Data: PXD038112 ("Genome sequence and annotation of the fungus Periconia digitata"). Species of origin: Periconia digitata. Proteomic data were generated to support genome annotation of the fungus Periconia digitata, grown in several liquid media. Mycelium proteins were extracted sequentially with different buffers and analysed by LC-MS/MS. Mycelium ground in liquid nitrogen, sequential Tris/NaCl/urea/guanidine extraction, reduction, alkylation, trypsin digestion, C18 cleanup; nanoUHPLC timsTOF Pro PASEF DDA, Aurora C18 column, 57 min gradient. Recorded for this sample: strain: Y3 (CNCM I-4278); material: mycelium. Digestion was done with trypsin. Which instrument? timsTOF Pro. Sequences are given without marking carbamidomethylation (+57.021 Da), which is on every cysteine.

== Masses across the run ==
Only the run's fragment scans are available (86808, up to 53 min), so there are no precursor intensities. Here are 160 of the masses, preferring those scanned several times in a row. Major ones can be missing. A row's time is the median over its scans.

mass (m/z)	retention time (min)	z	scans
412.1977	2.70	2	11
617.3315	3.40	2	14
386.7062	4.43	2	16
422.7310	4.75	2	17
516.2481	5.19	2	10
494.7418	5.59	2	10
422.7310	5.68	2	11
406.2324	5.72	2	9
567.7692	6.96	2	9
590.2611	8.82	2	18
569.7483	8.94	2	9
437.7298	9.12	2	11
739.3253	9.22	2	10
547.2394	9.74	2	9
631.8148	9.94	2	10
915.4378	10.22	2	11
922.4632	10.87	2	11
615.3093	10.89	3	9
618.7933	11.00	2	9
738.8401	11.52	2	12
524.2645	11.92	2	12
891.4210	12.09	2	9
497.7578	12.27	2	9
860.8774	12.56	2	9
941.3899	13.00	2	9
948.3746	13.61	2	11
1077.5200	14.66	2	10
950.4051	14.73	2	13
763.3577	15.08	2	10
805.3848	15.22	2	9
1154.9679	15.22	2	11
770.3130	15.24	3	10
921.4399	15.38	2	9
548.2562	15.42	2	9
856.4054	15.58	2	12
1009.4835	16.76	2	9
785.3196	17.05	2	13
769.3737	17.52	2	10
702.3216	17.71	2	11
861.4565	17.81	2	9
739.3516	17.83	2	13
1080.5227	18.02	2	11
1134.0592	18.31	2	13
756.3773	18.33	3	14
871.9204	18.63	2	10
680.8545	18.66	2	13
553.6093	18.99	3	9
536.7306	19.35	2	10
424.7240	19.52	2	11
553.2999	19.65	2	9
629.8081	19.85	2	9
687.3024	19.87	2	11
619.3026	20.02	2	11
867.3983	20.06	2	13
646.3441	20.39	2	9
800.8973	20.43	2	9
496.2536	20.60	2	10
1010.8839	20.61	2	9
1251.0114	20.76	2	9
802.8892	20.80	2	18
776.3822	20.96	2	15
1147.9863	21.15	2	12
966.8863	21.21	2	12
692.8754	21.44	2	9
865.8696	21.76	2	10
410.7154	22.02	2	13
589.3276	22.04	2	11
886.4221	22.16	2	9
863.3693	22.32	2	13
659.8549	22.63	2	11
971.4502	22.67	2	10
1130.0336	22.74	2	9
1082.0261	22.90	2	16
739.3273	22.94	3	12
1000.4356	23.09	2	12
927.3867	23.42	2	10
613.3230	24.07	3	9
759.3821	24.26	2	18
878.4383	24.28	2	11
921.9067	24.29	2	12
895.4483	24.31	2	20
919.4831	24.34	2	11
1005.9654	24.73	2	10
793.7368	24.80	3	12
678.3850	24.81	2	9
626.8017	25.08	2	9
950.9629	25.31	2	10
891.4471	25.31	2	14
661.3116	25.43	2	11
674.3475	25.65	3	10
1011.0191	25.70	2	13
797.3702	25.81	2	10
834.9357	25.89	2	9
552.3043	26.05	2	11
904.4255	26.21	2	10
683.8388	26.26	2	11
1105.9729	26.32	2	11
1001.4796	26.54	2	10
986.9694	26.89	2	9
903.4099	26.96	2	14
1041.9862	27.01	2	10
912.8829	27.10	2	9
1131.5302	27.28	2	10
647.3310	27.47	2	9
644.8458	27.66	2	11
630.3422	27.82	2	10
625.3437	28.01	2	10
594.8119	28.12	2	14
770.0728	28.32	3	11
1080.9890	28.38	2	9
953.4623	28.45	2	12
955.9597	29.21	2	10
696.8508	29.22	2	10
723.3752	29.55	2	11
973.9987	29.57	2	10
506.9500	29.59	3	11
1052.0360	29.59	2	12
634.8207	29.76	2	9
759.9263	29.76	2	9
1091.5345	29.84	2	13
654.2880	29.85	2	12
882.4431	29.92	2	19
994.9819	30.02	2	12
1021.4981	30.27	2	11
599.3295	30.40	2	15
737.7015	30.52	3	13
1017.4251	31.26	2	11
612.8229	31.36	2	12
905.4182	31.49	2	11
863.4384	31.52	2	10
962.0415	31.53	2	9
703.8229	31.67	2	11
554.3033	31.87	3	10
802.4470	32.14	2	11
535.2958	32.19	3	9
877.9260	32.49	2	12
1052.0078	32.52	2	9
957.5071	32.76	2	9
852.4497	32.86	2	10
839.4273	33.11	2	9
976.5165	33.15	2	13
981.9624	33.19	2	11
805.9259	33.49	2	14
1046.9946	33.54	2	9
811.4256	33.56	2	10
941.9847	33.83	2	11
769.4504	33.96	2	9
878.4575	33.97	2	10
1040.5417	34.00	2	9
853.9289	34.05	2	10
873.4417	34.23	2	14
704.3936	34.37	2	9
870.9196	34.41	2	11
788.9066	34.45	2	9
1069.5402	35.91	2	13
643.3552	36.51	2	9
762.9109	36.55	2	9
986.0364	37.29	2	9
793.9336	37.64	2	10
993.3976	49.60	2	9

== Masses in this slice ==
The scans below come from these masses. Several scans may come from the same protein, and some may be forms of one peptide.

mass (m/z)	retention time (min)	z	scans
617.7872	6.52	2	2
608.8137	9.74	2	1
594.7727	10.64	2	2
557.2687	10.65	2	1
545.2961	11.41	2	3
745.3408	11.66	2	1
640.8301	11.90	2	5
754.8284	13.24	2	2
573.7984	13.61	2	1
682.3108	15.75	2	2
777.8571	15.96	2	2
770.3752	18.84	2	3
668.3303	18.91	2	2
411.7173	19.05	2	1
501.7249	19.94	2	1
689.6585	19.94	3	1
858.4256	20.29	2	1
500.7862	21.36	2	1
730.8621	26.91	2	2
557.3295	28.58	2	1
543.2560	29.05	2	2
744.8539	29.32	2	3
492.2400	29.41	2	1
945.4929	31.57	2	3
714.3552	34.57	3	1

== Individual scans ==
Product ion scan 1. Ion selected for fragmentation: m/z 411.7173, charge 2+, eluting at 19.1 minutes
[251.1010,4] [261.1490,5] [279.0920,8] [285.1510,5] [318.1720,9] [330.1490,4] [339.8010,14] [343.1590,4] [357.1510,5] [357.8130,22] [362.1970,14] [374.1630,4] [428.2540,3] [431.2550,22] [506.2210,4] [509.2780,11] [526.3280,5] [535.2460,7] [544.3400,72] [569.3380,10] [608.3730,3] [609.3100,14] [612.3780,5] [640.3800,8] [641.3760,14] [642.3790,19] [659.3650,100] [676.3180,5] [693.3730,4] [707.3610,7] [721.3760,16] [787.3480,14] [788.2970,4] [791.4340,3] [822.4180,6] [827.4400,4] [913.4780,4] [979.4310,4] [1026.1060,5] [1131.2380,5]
Rank 1: YDLLGNK 0.95
From: Uncharacterized protein (PDIGIT_LOCUS10910, A0A9W4UKS9)
Peaks accounted for: 251.10 a(2); 261.15 y(2); 279.09 b(2); 285.15 LGN internal; 318.17 y(3); 374.16 b(3)-18; 431.26 y(4); 544.34 y(5); 659.37 y(6); 676.32 b(6); 822.42 p

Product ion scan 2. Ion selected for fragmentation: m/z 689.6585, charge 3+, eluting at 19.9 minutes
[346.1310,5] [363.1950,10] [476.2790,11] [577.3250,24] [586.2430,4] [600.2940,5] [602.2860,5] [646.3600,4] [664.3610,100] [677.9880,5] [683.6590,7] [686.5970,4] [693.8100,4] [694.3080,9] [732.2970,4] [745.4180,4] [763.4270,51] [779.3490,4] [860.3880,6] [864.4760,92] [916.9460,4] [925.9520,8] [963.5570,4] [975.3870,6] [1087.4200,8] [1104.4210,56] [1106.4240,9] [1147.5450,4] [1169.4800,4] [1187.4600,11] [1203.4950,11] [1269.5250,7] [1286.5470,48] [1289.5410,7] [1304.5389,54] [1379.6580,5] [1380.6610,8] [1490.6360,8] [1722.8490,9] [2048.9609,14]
Rank 1: DTEEEKENEVTVSTITSR 0.99
From: Uncharacterized protein (PDIGIT_LOCUS10910, A0A9W4UKS9)
Peaks accounted for: 346.13 b(3); 363.20 y(3); 476.28 y(4); 577.33 y(5); 646.36 y(6)-18; 664.36 y(6); 683.66 p-18^3; 693.81 b(12)-17^2; 732.30 b(6); 745.42 y(7)-18; 763.43 y(7); 864.48 y(8); 916.95 y(16)-18^2; 925.95 y(16)^2; 963.56 y(9); 975.39 b(8); 1087.42 b(9)-17; 1104.42 b(9); 1203.50 b(10); 1286.55 b(11)-18; 1304.54 b(11); 1490.64 b(13)

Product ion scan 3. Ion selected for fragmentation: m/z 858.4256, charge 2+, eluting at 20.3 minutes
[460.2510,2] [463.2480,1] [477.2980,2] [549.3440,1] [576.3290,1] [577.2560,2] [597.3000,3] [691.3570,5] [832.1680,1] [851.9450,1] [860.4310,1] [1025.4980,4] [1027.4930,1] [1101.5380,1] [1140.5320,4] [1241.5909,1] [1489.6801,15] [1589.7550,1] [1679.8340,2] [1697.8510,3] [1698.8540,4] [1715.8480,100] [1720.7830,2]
Rank 1: ILSYVDGEELHGGQAK 0.90
From: Uncharacterized protein (PDIGIT_LOCUS10910, A0A9W4UKS9)
Peaks accounted for: 460.25 y(5); 463.25 LSYV internal; 576.33 b(5); 597.30 y(6); 691.36 b(6); 1025.50 y(10); 1101.54 b(10)-18; 1140.53 y(11); 1489.68 y(14); 1715.85 p

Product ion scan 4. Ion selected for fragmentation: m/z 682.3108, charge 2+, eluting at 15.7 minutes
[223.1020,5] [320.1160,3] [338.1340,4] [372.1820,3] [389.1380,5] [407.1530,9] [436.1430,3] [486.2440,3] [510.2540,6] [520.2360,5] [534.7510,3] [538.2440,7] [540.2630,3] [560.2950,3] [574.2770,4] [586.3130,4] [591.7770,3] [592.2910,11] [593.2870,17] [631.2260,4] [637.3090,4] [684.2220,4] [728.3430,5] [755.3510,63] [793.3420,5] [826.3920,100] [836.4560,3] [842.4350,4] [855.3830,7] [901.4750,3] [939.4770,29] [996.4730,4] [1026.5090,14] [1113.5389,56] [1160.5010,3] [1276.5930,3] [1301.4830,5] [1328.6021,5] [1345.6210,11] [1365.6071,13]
Rank 1: SYSSIAYTTGEGK 0.99
From: Uncharacterized protein (PDIGIT_LOCUS10910, A0A9W4UKS9)
Peaks accounted for: 338.13 b(3); 372.18 y(4)-18; 407.15 b(4)-18; 510.25 a(5); 520.24 b(5)-18; 538.24 b(5); 574.28 y(6)-18; 592.29 y(6); 755.35 y(7); 826.39 y(8); 855.38 b(8)-18; 939.48 y(9); 1026.51 y(10); 1113.54 y(11); 1160.50 b(11); 1276.59 y(12)

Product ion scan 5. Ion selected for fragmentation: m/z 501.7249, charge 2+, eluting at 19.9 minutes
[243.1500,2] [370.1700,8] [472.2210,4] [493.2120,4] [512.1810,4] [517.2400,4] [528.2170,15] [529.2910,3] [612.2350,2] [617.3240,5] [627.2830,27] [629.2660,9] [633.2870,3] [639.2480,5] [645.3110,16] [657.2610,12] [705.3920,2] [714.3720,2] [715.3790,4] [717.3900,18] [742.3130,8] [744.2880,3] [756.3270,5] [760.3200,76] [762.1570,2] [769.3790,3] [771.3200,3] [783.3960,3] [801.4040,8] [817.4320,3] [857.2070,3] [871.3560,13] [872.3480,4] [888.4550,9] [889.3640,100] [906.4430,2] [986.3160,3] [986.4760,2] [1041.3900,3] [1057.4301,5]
Rank 1: no reliable match

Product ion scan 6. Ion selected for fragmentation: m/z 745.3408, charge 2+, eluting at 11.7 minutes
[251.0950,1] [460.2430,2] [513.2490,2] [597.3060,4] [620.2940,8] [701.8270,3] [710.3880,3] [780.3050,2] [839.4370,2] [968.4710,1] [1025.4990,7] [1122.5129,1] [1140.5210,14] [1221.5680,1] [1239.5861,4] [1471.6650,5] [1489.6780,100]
Relative to scan 3, the neutral mass is about 226.17 Da lighter. Recurring here: scan 3's y(5), y(6), y(10) and y(11).
Rank 1: SYVDGEELHGGQAK 0.99
From: Uncharacterized protein (PDIGIT_LOCUS10910, A0A9W4UKS9)
Peaks accounted for: 460.24 y(5); 513.25 y(10)^2; 597.31 y(6); 620.29 y(12)^2; 701.83 y(13)^2; 710.39 y(7); 780.31 b(7); 839.44 y(8); 968.47 y(9); 1025.50 y(10); 1122.51 y(11)-18; 1140.52 y(11); 1221.57 y(12)-18; 1239.59 y(12); 1489.68 p

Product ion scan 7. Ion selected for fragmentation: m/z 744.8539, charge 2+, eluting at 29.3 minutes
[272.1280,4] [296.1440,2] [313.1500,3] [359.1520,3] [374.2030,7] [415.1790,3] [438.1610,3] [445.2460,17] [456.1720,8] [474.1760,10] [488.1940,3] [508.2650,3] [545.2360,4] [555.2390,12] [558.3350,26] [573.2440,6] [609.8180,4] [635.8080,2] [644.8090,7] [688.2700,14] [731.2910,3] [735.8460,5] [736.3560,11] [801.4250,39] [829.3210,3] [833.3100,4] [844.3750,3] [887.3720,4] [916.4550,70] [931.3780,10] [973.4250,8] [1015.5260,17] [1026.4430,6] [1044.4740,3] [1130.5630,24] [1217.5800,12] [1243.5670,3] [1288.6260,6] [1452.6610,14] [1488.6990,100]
Rank 1: EAASDVDGWIAQAR 0.99
From: ZW10 C-terminal helical domain-containing protein (PDIGIT_LOCUS14769, A0A9W4XUW9)
Peaks accounted for: 272.13 b(3); 359.15 b(4); 445.25 y(4); 456.17 b(5)-18; 474.18 b(5); 508.27 y(9)^2; 555.24 b(6)-18; 558.34 y(5); 573.24 b(6); 635.81 y(12)-18^2; 644.81 y(12)^2; 688.27 b(7); 735.85 p-18^2; 736.36 p-17^2; 801.43 y(7); 916.46 y(8); 931.38 b(9); 1015.53 y(9); 1026.44 b(10)-18; 1044.47 b(10); 1130.56 y(10); 1217.58 y(11); 1243.57 b(12); 1288.63 y(12); 1488.70 p

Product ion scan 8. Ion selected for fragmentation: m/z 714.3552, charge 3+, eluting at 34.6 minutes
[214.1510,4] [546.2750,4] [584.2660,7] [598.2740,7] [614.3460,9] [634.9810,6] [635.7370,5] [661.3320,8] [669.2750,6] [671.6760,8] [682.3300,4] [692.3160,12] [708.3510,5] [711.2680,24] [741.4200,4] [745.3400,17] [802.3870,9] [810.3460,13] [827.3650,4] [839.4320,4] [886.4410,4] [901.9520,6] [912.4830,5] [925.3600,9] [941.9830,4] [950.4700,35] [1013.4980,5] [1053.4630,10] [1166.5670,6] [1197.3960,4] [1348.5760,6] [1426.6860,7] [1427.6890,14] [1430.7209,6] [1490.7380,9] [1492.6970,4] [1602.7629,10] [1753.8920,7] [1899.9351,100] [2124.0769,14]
Rank 1: QIPSILSYVDGEELHGGQAK 0.90
From: Uncharacterized protein (PDIGIT_LOCUS10910, A0A9W4UKS9)
Peaks accounted for: 214.15 a(2); 671.68 y(19)^3; 745.34 y(14)^2; 839.43 y(8); 901.95 y(17)^2; 950.47 y(18)^2; 1602.76 y(15); 1899.94 y(18)

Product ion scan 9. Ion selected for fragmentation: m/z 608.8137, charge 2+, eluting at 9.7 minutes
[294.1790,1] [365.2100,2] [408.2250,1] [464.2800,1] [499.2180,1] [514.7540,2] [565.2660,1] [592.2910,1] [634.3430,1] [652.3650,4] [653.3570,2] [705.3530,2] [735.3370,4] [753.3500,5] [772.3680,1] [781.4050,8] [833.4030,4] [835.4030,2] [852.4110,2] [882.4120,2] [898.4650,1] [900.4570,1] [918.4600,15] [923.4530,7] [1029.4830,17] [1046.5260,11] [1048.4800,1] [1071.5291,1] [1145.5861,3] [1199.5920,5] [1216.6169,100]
Rank 1: AVQHESTVAFK 0.99
From: Uncharacterized protein (PDIGIT_LOCUS10910, A0A9W4UKS9)
Peaks accounted for: 294.18 y(2); 365.21 y(3); 464.28 y(4); 514.75 y(9)-18^2; 565.27 b(5); 634.34 y(6)-18; 652.37 y(6); 735.34 b(7)-18; 753.35 b(7); 781.41 y(7); 835.40 b(8)-17; 852.41 b(8); 900.46 y(8)-18; 918.46 y(8); 923.45 b(9); 1029.48 y(9)-17; 1046.53 y(9); 1145.59 y(10); 1216.62 p

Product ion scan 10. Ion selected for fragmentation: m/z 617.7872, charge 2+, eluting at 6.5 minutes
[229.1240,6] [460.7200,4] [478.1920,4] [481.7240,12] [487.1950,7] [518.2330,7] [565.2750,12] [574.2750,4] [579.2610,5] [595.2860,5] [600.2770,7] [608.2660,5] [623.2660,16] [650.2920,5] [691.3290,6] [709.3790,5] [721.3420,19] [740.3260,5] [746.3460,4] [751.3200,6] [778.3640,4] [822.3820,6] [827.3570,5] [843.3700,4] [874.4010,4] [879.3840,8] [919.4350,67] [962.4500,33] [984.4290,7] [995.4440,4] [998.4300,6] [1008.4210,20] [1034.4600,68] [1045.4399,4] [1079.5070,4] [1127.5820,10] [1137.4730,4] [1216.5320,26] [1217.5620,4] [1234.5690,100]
Rank 1: SIDPTAAHQSAH 0.99
From: Uncharacterized protein (PDIGIT_LOCUS10910, A0A9W4UKS9)
Peaks accounted for: 565.28 y(11)-18^2; 574.28 y(11)^2; 579.26 y(5); 650.29 y(6); 822.38 y(8); 919.44 y(9); 1034.46 y(10); 1079.51 b(11); 1234.57 p

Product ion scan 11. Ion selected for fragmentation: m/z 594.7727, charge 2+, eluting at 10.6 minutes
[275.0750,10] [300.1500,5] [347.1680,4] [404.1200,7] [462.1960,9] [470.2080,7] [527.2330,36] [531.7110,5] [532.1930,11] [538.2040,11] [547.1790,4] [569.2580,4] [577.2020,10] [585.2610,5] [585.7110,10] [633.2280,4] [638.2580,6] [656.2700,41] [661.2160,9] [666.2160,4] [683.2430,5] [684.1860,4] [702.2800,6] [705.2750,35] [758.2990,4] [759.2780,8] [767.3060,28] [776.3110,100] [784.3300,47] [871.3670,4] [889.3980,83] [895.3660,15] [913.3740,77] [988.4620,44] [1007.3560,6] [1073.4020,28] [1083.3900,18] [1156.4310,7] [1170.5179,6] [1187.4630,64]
Rank 1: AEVIANEDGDR 0.99
From: Uncharacterized protein (PDIGIT_LOCUS10910, A0A9W4UKS9)
Peaks accounted for: 300.15 b(3); 347.17 y(3); 462.20 y(4); 705.28 y(6); 758.30 y(7)-18; 759.28 y(7)-17; 776.31 y(7); 889.40 y(8); 988.46 y(9)

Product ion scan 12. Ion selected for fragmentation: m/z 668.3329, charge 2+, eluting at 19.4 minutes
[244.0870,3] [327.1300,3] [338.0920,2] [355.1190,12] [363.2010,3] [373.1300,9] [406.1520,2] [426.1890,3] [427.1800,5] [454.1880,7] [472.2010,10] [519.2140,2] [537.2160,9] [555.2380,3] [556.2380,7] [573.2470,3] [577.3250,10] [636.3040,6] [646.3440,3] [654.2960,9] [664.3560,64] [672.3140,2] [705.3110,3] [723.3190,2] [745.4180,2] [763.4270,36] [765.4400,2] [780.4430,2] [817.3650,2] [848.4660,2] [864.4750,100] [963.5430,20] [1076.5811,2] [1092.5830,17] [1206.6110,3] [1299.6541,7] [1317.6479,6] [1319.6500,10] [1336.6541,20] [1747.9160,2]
Compared with scan 2, this peptide measures about 731.30 Da lighter. Shared peaks include that scan's y(3), y(5), y(6), y(7), y(8) and y(9). Shifted by that mass: scan 2's b(8) to 244.09 (b(2) here), b(10) to 472.20 (b(4) here), b(11) to 573.25 (b(5) here).
Rank 1: ENEVTVSTITSR 0.99
From: Uncharacterized protein (PDIGIT_LOCUS10910, A0A9W4UKS9)
Peaks accounted for: 244.09 b(2); 355.12 b(3)-18; 363.20 y(3); 373.13 b(3); 454.19 b(4)-18; 472.20 b(4); 555.24 b(5)-18; 573.25 b(5); 577.33 y(5); 646.34 y(6)-18; 654.30 b(6)-18; 664.36 y(6); 672.31 b(6); 745.42 y(7)-18; 763.43 y(7); 864.48 y(8); 963.54 y(9); 1092.58 y(10); 1206.61 y(11)

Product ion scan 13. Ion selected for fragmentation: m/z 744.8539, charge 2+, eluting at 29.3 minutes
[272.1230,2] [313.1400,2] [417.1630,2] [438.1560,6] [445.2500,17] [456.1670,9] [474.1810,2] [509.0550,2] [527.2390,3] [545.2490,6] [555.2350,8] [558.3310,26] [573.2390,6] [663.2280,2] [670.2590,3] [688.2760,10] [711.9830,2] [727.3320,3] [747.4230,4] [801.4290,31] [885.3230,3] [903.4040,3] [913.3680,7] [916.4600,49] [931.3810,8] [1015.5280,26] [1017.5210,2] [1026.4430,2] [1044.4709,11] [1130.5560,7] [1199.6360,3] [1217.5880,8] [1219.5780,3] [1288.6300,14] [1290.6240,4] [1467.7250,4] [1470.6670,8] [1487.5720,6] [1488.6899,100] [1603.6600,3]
The same precursor as scan 7 and at about the same time. Shared peaks include that scan's y(4), y(5), y(7), y(8), y(9), y(10), y(11) and y(12).
Rank 1: EAASDVDGWIAQAR 0.99
From: ZW10 C-terminal helical domain-containing protein (PDIGIT_LOCUS14769, A0A9W4XUW9)
Peaks accounted for: 272.12 b(3); 417.16 SDVD internal; 445.25 y(4); 456.17 b(5)-18; 474.18 b(5); 555.24 b(6)-18; 558.33 y(5); 670.26 b(7)-18; 688.28 b(7); 801.43 y(7); 913.37 b(9)-18; 916.46 y(8); 931.38 b(9); 1015.53 y(9); 1026.44 b(10)-18; 1130.56 y(10); 1217.59 y(11); 1288.63 y(12)

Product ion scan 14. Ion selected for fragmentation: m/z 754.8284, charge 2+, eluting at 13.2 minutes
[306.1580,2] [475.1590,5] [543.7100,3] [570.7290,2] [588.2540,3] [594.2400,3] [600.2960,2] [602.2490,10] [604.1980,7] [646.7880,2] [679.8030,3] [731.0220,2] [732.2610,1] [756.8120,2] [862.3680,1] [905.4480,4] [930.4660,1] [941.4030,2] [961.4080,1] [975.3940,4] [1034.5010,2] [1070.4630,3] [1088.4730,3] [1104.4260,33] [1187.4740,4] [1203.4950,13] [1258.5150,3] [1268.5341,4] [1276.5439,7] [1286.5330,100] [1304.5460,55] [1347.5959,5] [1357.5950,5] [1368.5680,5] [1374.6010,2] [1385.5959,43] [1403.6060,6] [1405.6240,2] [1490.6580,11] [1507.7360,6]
Compared with scan 2, the neutral mass is about 558.31 Da lighter. Recurring here: scan 2's b(8), b(9), b(10) and b(11). Moved by the same mass, divided by the ion's charge: scan 2's y(8) to 306.16 (y(3) here), y(16)^2 to 646.79 (y(11)^2 here).
Rank 1: DTEEEKENEVTVS 0.99
From: Uncharacterized protein (PDIGIT_LOCUS10910, A0A9W4UKS9)
Peaks accounted for: 306.16 y(3); 475.16 b(4); 543.71 b(9)-18^2; 602.25 b(10)^2; 604.20 b(5); 646.79 y(11)^2; 905.45 y(8); 975.39 b(8); 1034.50 y(9); 1104.43 b(9); 1203.50 b(10); 1276.54 a(11); 1286.53 b(11)-18; 1304.55 b(11); 1385.60 b(12)-18; 1403.61 b(12)

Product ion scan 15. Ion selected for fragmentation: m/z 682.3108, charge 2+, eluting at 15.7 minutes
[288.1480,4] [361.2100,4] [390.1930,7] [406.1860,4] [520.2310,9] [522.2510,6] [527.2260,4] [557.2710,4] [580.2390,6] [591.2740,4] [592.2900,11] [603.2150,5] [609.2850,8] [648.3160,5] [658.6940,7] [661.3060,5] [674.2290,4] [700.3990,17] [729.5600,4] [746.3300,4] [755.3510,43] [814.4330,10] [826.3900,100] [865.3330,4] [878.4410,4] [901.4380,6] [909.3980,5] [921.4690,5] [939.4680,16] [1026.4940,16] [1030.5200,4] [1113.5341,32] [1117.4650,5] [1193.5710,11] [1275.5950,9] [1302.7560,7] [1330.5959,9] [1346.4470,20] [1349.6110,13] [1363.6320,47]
The same precursor as scan 4 and at about the same time. Recurring here: scan 4's y(6), y(7), y(8), y(9), y(10) and y(11).
Rank 1: SYSSIAYTTGEGK 0.99
From: Uncharacterized protein (PDIGIT_LOCUS10910, A0A9W4UKS9)
Peaks accounted for: 390.19 y(4); 520.23 b(5)-18; 557.27 y(11)^2; 591.27 b(6)-18; 592.29 y(6); 609.29 b(6); 755.35 y(7); 826.39 y(8); 921.47 y(9)-18; 939.47 y(9); 1026.49 y(10); 1113.53 y(11); 1363.63 p

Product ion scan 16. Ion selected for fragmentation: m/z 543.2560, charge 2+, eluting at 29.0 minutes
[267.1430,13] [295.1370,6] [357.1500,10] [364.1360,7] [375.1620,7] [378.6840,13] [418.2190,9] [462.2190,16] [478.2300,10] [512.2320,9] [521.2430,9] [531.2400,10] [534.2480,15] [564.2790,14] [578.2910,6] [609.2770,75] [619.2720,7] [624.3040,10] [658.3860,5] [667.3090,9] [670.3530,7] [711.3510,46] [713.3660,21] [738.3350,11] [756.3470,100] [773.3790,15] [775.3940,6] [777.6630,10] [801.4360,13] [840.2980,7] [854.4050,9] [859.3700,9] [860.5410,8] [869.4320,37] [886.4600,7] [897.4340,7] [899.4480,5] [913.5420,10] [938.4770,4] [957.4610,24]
Rank 1: ESLFFDAEK 0.60 / TSWFFNQR 0.05
More than one peptide fits the precursor and some of the fragments.
From: UDENN domain-containing protein (PDIGIT_LOCUS7113, A0A9W4UE64), if the peptide is right
Peaks accounted for under the best match: 378.68 y(6)^2; 462.22 y(4); 534.25 p-18^2; 609.28 y(5); 624.30 b(5); 738.34 y(6)-18; 756.35 y(6); 869.43 y(7); 938.48 y(8)-18

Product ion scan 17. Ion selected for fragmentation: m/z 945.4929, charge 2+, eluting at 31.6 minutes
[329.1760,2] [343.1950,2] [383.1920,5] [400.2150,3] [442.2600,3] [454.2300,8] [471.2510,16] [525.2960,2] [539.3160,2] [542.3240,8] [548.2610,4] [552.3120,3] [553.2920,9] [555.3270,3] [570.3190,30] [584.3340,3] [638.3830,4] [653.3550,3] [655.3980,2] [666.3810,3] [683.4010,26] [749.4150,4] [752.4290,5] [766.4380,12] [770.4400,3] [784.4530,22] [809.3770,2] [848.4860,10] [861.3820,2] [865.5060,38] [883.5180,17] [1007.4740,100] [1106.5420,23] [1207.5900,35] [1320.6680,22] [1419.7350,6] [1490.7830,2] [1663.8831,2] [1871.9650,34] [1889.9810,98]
Rank 1: QVTAAVITVPTNFSDAQK 0.99
From: Uncharacterized protein (PDIGIT_LOCUS10910, A0A9W4UKS9)
Peaks accounted for: 329.18 b(3); 343.20 VTAA internal; 383.19 b(4)-17; 400.22 b(4); 454.23 b(5)-17; 471.25 b(5); 542.32 a(6); 548.26 y(5); 552.31 b(6)-18; 553.29 b(6)-17; 570.32 b(6); 666.38 b(7)-17; 683.40 b(7); 766.44 b(8)-18; 784.45 b(8); 809.38 y(7); 865.51 b(9)-18; 883.52 b(9); 1007.47 y(9); 1106.54 y(10); 1207.59 y(11); 1320.67 y(12); 1419.74 y(13); 1490.78 y(14); 1889.98 p

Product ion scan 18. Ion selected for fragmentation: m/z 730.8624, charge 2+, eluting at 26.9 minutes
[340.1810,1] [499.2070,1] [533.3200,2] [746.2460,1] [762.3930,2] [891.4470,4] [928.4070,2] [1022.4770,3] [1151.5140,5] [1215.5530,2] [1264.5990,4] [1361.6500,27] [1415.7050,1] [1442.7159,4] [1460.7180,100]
Rank 1: VPLEMENDSSLVK 0.99
From: UDENN domain-containing protein (PDIGIT_LOCUS7113, A0A9W4UE64)
Peaks accounted for: 340.18 PLE internal; 533.32 y(5); 762.39 y(7); 891.45 y(8); 928.41 b(8); 1022.48 y(9); 1151.51 y(10); 1215.55 b(11); 1264.60 y(11); 1361.65 y(12); 1460.72 p

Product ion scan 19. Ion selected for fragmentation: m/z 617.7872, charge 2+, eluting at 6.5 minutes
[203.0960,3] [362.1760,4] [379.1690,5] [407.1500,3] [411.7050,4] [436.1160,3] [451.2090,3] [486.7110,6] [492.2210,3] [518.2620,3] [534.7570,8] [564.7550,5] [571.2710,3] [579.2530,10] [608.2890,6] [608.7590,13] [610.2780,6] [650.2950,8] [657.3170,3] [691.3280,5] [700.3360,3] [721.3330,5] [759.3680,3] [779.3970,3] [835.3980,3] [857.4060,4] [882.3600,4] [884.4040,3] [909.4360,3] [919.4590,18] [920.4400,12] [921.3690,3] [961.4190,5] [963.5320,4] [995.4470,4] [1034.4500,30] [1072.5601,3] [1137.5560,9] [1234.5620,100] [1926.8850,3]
The same precursor as scan 10 and at about the same time. Shared peaks include that scan's y(5), y(6) and y(10).
Rank 1: SIDPTAAHQSAH 0.60
From: Uncharacterized protein (PDIGIT_LOCUS10910, A0A9W4UKS9), if the peptide is right
Peaks accounted for: 451.21 y(9)-18^2; 579.25 y(5); 650.30 y(6); 721.33 y(7); 1034.45 y(10)

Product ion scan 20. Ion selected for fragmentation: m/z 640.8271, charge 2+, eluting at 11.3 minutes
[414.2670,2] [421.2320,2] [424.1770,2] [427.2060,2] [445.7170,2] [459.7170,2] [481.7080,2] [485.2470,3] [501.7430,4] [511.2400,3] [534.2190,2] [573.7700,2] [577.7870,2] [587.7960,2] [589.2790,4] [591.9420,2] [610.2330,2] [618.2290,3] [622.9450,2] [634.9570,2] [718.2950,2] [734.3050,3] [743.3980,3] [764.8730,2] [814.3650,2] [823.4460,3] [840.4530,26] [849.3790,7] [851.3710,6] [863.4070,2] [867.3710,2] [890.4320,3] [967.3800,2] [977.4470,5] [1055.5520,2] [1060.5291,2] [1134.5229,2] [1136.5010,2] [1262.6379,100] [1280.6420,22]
Rank 1: QPSQPSQNPLGK 0.90
From: ZW10 C-terminal helical domain-containing protein (PDIGIT_LOCUS14769, A0A9W4XUW9)
Peaks accounted for: 414.27 y(4); 424.18 b(4)-17; 743.40 y(7); 823.45 y(8)-17; 840.45 y(8); 849.38 b(8)-18; 1055.55 y(10)

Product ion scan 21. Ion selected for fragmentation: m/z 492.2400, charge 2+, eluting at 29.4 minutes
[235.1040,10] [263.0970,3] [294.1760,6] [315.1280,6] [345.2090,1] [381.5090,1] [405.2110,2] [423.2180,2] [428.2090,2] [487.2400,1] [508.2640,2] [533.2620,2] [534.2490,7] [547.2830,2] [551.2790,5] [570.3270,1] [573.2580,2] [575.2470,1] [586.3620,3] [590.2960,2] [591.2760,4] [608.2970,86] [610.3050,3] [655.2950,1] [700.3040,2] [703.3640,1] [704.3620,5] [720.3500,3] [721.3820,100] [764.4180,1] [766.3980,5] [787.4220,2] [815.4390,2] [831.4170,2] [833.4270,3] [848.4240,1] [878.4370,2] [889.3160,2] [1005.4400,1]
Rank 1: DFLGQEFK 0.99
From: Uncharacterized protein (PDIGIT_LOCUS10910, A0A9W4UKS9)
Peaks accounted for: 235.10 a(2); 263.10 b(2); 294.18 y(2); 315.13 GQE internal; 405.21 y(3)-18; 423.22 y(3); 428.21 LGQE internal; 533.26 y(4)-18; 534.25 y(4)-17; 551.28 y(4); 590.30 y(5)-18; 591.28 y(5)-17; 608.30 y(5); 703.36 y(6)-18; 704.36 y(6)-17; 721.38 y(6)

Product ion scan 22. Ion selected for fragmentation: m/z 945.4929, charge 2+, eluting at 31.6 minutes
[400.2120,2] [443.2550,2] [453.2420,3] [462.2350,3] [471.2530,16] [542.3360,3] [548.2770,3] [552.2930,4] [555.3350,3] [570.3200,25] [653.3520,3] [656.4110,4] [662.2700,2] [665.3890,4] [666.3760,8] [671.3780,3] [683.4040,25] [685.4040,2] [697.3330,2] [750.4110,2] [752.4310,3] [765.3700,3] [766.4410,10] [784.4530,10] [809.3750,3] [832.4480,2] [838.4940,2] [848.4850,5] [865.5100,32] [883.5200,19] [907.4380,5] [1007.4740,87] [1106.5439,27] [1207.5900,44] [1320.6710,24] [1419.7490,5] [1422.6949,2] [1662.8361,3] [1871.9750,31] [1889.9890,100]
Same precursor as scan 17 and at about the same time. Shared peaks include that scan's b(8), b(9), y(7), y(9), y(10), y(11), y(12) and y(13).
Rank 1: QVTAAVITVPTNFSDAQK 0.90
From: Uncharacterized protein (PDIGIT_LOCUS10910, A0A9W4UKS9)
Peaks accounted for: 400.21 b(4); 453.24 b(5)-18; 471.25 b(5); 570.32 b(6); 662.27 PTNFSD internal; 665.39 b(7)-18; 666.38 b(7)-17; 683.40 b(7); 766.44 b(8)-18; 784.45 b(8); 809.38 y(7); 865.51 b(9)-18; 883.52 b(9); 1007.47 y(9); 1106.54 y(10); 1207.59 y(11); 1320.67 y(12); 1419.75 y(13); 1889.99 p

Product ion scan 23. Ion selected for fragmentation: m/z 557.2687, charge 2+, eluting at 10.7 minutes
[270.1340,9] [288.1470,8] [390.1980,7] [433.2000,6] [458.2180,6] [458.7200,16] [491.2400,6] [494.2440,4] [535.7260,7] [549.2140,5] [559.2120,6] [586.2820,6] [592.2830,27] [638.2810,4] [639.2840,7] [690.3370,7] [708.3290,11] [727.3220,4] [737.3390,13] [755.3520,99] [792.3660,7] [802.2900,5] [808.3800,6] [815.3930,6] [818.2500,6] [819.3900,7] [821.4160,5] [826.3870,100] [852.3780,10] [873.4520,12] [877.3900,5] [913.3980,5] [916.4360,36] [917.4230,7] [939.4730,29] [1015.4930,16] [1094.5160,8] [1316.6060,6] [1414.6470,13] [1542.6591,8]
Compared with scan 4, the neutral mass is about 250.08 Da lighter. Shared peaks include scan 4's y(6), y(7), y(8) and y(9).
Rank 1: SSIAYTTGEGK 0.99
From: Uncharacterized protein (PDIGIT_LOCUS10910, A0A9W4UKS9)
Peaks accounted for: 390.20 y(4); 491.24 y(5); 592.28 y(6); 737.34 y(7)-18; 755.35 y(7); 808.38 y(8)-18; 826.39 y(8); 939.47 y(9)

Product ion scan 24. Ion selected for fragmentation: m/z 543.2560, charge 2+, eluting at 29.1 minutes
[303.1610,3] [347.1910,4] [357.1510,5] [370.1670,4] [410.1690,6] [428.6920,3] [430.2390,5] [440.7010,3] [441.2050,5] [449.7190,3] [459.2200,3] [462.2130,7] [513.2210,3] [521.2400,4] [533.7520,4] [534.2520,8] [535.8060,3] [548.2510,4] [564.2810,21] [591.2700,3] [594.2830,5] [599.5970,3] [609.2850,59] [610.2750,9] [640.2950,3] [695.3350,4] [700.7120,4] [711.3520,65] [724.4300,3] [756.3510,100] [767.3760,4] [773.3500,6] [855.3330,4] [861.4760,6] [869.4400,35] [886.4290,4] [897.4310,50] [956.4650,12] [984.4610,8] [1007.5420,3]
Rank 1: ESLFFDAEK 0.98
From: UDENN domain-containing protein (PDIGIT_LOCUS7113, A0A9W4UE64)
Peaks accounted for: 347.19 y(3); 370.17 y(6)-17^2; 410.17 FFD internal; 459.22 b(4)-18; 462.21 y(4); 534.25 p-18^2; 591.27 y(5)-18; 609.29 y(5); 756.35 y(6); 869.44 y(7); 956.47 y(8)

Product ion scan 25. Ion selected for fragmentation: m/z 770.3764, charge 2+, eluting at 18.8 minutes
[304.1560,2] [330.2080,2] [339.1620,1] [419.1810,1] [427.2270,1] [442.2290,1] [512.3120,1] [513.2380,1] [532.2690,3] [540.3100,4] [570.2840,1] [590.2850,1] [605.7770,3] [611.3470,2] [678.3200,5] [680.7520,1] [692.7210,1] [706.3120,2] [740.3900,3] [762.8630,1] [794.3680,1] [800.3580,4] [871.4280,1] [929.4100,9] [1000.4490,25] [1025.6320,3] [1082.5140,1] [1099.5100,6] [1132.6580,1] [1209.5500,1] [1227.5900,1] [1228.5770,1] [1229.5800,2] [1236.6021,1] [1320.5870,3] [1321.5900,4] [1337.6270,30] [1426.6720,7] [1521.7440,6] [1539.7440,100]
Rank 1: LAQQVAEMHLDER 0.99
From: UDENN domain-containing protein (PDIGIT_LOCUS7113, A0A9W4UE64)
Peaks accounted for: 304.16 y(2); 419.18 y(3); 427.23 AQQV internal; 512.31 a(5); 532.27 y(4); 540.31 b(5); 605.78 y(10)-17^2; 611.35 b(6); 678.32 y(11)^2; 740.39 b(7); 800.36 y(6); 871.43 b(8); 929.41 y(7); 1000.45 y(8); 1099.51 y(9); 1209.55 y(10)-18; 1227.59 y(10); 1236.60 b(11); 1337.63 y(11)-18; 1426.67 y(12); 1539.74 p

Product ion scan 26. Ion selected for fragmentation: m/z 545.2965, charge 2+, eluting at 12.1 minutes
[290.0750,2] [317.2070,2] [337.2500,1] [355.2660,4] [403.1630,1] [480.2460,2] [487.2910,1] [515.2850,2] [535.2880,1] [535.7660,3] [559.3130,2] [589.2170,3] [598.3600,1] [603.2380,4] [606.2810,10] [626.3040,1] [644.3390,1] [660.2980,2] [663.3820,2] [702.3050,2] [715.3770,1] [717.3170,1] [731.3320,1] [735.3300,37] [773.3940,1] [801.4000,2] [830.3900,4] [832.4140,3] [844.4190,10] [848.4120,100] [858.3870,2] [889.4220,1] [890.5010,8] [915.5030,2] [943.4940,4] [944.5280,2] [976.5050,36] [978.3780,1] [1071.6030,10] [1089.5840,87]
Rank 1: LKLECEAVK 0.99
From: Uncharacterized protein (PDIGIT_LOCUS10910, A0A9W4UKS9)
Peaks accounted for: 355.27 b(3); 403.16 LEC internal; 480.25 y(8)-17^2; 606.28 y(5); 644.34 b(5); 717.32 y(6)-18; 735.33 y(6); 830.39 y(7)-18; 844.42 b(7); 848.41 y(7); 943.49 b(8); 976.51 y(8); 1089.58 p

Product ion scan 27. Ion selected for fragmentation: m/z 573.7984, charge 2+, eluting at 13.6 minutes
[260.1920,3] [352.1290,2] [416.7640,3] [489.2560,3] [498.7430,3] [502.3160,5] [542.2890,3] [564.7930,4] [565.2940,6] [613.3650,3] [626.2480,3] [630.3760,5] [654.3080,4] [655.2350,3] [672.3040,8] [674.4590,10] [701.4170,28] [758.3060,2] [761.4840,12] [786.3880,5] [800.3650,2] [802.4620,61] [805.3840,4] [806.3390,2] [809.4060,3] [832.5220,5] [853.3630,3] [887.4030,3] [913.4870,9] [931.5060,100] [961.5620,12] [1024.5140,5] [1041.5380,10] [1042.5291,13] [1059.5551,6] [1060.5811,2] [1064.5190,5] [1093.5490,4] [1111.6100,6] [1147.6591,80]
Rank 1: SQETAQEIIK 0.99
From: ZW10 C-terminal helical domain-containing protein (PDIGIT_LOCUS14769, A0A9W4XUW9)
Peaks accounted for: 260.19 y(2); 502.32 y(4); 564.79 p-18^2; 565.29 p-17^2; 613.37 y(5)-17; 630.38 y(5); 701.42 y(6); 802.46 y(7); 887.40 b(8); 913.49 y(8)-18; 931.51 y(8); 1041.54 y(9)-18; 1042.53 y(9)-17; 1059.56 y(9)

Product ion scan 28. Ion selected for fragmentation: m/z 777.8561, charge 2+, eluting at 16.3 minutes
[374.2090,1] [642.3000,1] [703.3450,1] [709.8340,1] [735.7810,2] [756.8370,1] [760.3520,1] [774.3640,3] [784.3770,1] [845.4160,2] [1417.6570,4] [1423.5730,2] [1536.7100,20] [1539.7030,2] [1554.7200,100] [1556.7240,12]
Rank 1: HPCSGGLSIEDVQR 0.55
From: UDENN domain-containing protein (PDIGIT_LOCUS7113, A0A9W4UE64), if the peptide is right
Peaks accounted for: 1417.66 y(13)

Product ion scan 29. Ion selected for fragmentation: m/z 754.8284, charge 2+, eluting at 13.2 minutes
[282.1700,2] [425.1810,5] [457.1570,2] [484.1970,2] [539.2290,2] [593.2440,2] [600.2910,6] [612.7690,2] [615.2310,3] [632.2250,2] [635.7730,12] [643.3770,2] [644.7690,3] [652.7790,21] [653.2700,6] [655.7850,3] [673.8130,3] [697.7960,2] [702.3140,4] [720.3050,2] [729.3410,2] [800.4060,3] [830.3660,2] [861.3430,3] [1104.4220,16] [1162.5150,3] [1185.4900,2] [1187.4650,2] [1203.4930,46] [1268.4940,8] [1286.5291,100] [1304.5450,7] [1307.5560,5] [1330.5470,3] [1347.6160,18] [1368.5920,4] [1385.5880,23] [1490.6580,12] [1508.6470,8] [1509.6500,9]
Same precursor as scan 14 and at about the same time. Shared peaks include that scan's b(9), b(10) and b(11).
Rank 1: DTEEEKENEVTVS 0.70
From: Uncharacterized protein (PDIGIT_LOCUS10910, A0A9W4UKS9), if the peptide is right
Peaks accounted for: 457.16 b(4)-18; 593.24 b(10)-18^2; 652.78 b(11)^2; 702.31 b(12)^2; 861.34 b(7); 1104.42 b(9); 1185.49 b(10)-18; 1203.49 b(10); 1286.53 b(11)-18; 1304.55 b(11); 1385.59 b(12)-18; 1508.65 p; 1509.65 p+i

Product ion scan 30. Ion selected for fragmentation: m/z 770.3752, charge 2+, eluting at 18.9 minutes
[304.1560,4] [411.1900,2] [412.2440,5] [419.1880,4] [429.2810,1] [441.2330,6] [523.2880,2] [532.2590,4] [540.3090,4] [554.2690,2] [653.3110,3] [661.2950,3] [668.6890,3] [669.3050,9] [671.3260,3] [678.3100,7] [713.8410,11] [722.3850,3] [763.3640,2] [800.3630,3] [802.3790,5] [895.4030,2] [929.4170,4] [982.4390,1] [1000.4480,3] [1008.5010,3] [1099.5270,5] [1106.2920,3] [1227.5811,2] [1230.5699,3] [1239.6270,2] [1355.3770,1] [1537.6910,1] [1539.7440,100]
The same precursor as scan 25 and at about the same time. The peaks in common include that scan's y(2), y(3), y(6), y(7), y(8), y(9), y(10) and y(11)^2.
Rank 1: LAQQVAEMHLDER 0.99
From: UDENN domain-containing protein (PDIGIT_LOCUS7113, A0A9W4UE64)
Peaks accounted for: 304.16 y(2); 419.19 y(3); 523.29 b(5)-17; 540.31 b(5); 669.31 y(11)-18^2; 678.31 y(11)^2; 713.84 y(12)^2; 722.39 b(7)-18; 800.36 y(6); 929.42 y(7); 982.44 y(8)-18; 1000.45 y(8); 1008.50 b(9); 1099.53 y(9); 1227.58 y(10)

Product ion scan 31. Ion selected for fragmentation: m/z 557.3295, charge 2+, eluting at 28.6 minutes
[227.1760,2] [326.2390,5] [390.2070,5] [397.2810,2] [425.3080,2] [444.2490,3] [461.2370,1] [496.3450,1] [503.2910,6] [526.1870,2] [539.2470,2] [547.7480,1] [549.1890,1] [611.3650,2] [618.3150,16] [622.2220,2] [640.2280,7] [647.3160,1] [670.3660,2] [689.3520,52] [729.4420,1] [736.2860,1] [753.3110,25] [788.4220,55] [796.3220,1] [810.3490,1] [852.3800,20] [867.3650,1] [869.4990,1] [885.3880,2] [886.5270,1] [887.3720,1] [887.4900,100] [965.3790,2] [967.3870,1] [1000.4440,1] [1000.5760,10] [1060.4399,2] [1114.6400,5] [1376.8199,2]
Rank 1: IIVVADLGGTR 0.99
From: Uncharacterized protein (PDIGIT_LOCUS10910, A0A9W4UKS9)
Peaks accounted for: 227.18 b(2); 326.24 b(3); 390.21 y(4); 425.31 b(4); 444.25 y(9)^2; 496.35 b(5); 503.29 y(5); 611.37 b(6); 618.32 y(6); 689.35 y(7); 788.42 y(8); 887.49 y(9); 1000.58 y(10)

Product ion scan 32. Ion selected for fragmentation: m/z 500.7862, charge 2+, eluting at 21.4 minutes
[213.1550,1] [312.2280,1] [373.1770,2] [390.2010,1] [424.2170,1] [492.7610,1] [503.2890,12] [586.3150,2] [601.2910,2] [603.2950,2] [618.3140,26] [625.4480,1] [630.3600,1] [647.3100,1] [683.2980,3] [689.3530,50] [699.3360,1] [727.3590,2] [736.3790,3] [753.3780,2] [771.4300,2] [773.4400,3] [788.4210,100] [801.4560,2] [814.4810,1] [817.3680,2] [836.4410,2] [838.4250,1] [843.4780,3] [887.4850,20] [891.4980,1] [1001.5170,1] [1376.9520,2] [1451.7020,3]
Against scan 31, this peptide measures about 113.09 Da lighter. The peaks in common include scan 31's y(4), y(5), y(6), y(7), y(8) and y(9). Moved by the same mass: scan 31's b(3) to 213.16 (b(2) here), b(4) to 312.23 (b(3) here).
Rank 1: IVVADLGGTR 0.99
From: Uncharacterized protein (PDIGIT_LOCUS10910, A0A9W4UKS9)
Peaks accounted for: 213.16 b(2); 312.23 b(3); 373.18 y(4)-17; 390.20 y(4); 503.29 y(5); 601.29 y(6)-17; 618.31 y(6); 689.35 y(7); 788.42 y(8); 887.49 y(9)

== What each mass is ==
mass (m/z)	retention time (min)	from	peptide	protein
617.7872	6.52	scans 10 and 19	SIDPTAAHQSAH	Uncharacterized protein (A0A9W4UKS9)
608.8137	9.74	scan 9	AVQHESTVAFK	Uncharacterized protein (A0A9W4UKS9)
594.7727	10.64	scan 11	AEVIANEDGDR	Uncharacterized protein (A0A9W4UKS9)
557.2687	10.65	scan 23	SSIAYTTGEGK	Uncharacterized protein (A0A9W4UKS9)
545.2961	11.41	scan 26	LKLECEAVK	Uncharacterized protein (A0A9W4UKS9)
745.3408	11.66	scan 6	SYVDGEELHGGQAK	Uncharacterized protein (A0A9W4UKS9)
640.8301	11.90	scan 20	QPSQPSQNPLGK	ZW10 C-terminal helical domain-containing protein (A0A9W4XUW9)
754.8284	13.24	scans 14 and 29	DTEEEKENEVTVS	Uncharacterized protein (A0A9W4UKS9)
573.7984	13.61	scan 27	SQETAQEIIK	ZW10 C-terminal helical domain-containing protein (A0A9W4XUW9)
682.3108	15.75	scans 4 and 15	SYSSIAYTTGEGK	Uncharacterized protein (A0A9W4UKS9)
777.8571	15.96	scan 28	HPCSGGLSIEDVQR (uncertain)	UDENN domain-containing protein (A0A9W4UE64), if the peptide is right
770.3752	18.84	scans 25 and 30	LAQQVAEMHLDER	UDENN domain-containing protein (A0A9W4UE64)
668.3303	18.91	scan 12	ENEVTVSTITSR	Uncharacterized protein (A0A9W4UKS9)
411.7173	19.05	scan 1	YDLLGNK	Uncharacterized protein (A0A9W4UKS9)
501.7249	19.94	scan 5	no label	-
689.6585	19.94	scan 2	DTEEEKENEVTVSTITSR	Uncharacterized protein (A0A9W4UKS9)
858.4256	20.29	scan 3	ILSYVDGEELHGGQAK	Uncharacterized protein (A0A9W4UKS9)
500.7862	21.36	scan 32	IVVADLGGTR	Uncharacterized protein (A0A9W4UKS9)
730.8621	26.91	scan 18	VPLEMENDSSLVK	UDENN domain-containing protein (A0A9W4UE64)
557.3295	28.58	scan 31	IIVVADLGGTR	Uncharacterized protein (A0A9W4UKS9)
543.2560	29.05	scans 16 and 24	ESLFFDAEK	UDENN domain-containing protein (A0A9W4UE64)
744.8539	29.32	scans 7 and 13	EAASDVDGWIAQAR	ZW10 C-terminal helical domain-containing protein (A0A9W4XUW9)
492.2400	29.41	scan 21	DFLGQEFK	Uncharacterized protein (A0A9W4UKS9)
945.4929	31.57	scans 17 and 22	QVTAAVITVPTNFSDAQK	Uncharacterized protein (A0A9W4UKS9)
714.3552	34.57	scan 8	QIPSILSYVDGEELHGGQAK	Uncharacterized protein (A0A9W4UKS9)

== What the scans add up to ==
- Scans 1, 2, 3, 4, 6, 8, 9, 10, 11, 12, 14, 15, 17, 21, 22, 23, 26, 31 and 32: 17 peptides of Uncharacterized protein (PDIGIT_LOCUS10910, A0A9W4UKS9). These scans cover residues 20-63, 79-109, 112-129, 145-162, 202-212, 273-281 and 312-318 of its 571 residues. Scans 19 and 29 may belong here too.
- Scans 7, 13, 20 and 27: 3 peptides of ZW10 C-terminal helical domain-containing protein (PDIGIT_LOCUS14769, A0A9W4XUW9). These scans cover residues 63-76, 85-94 and 518-529 of its 862 residues.
- Scans 18, 24, 25 and 30: 3 peptides of UDENN domain-containing protein (PDIGIT_LOCUS7113, A0A9W4UE64). These scans cover residues 456-468, 626-638 and 640-648 of its 740 residues. Scans 16 and 28 may belong here too.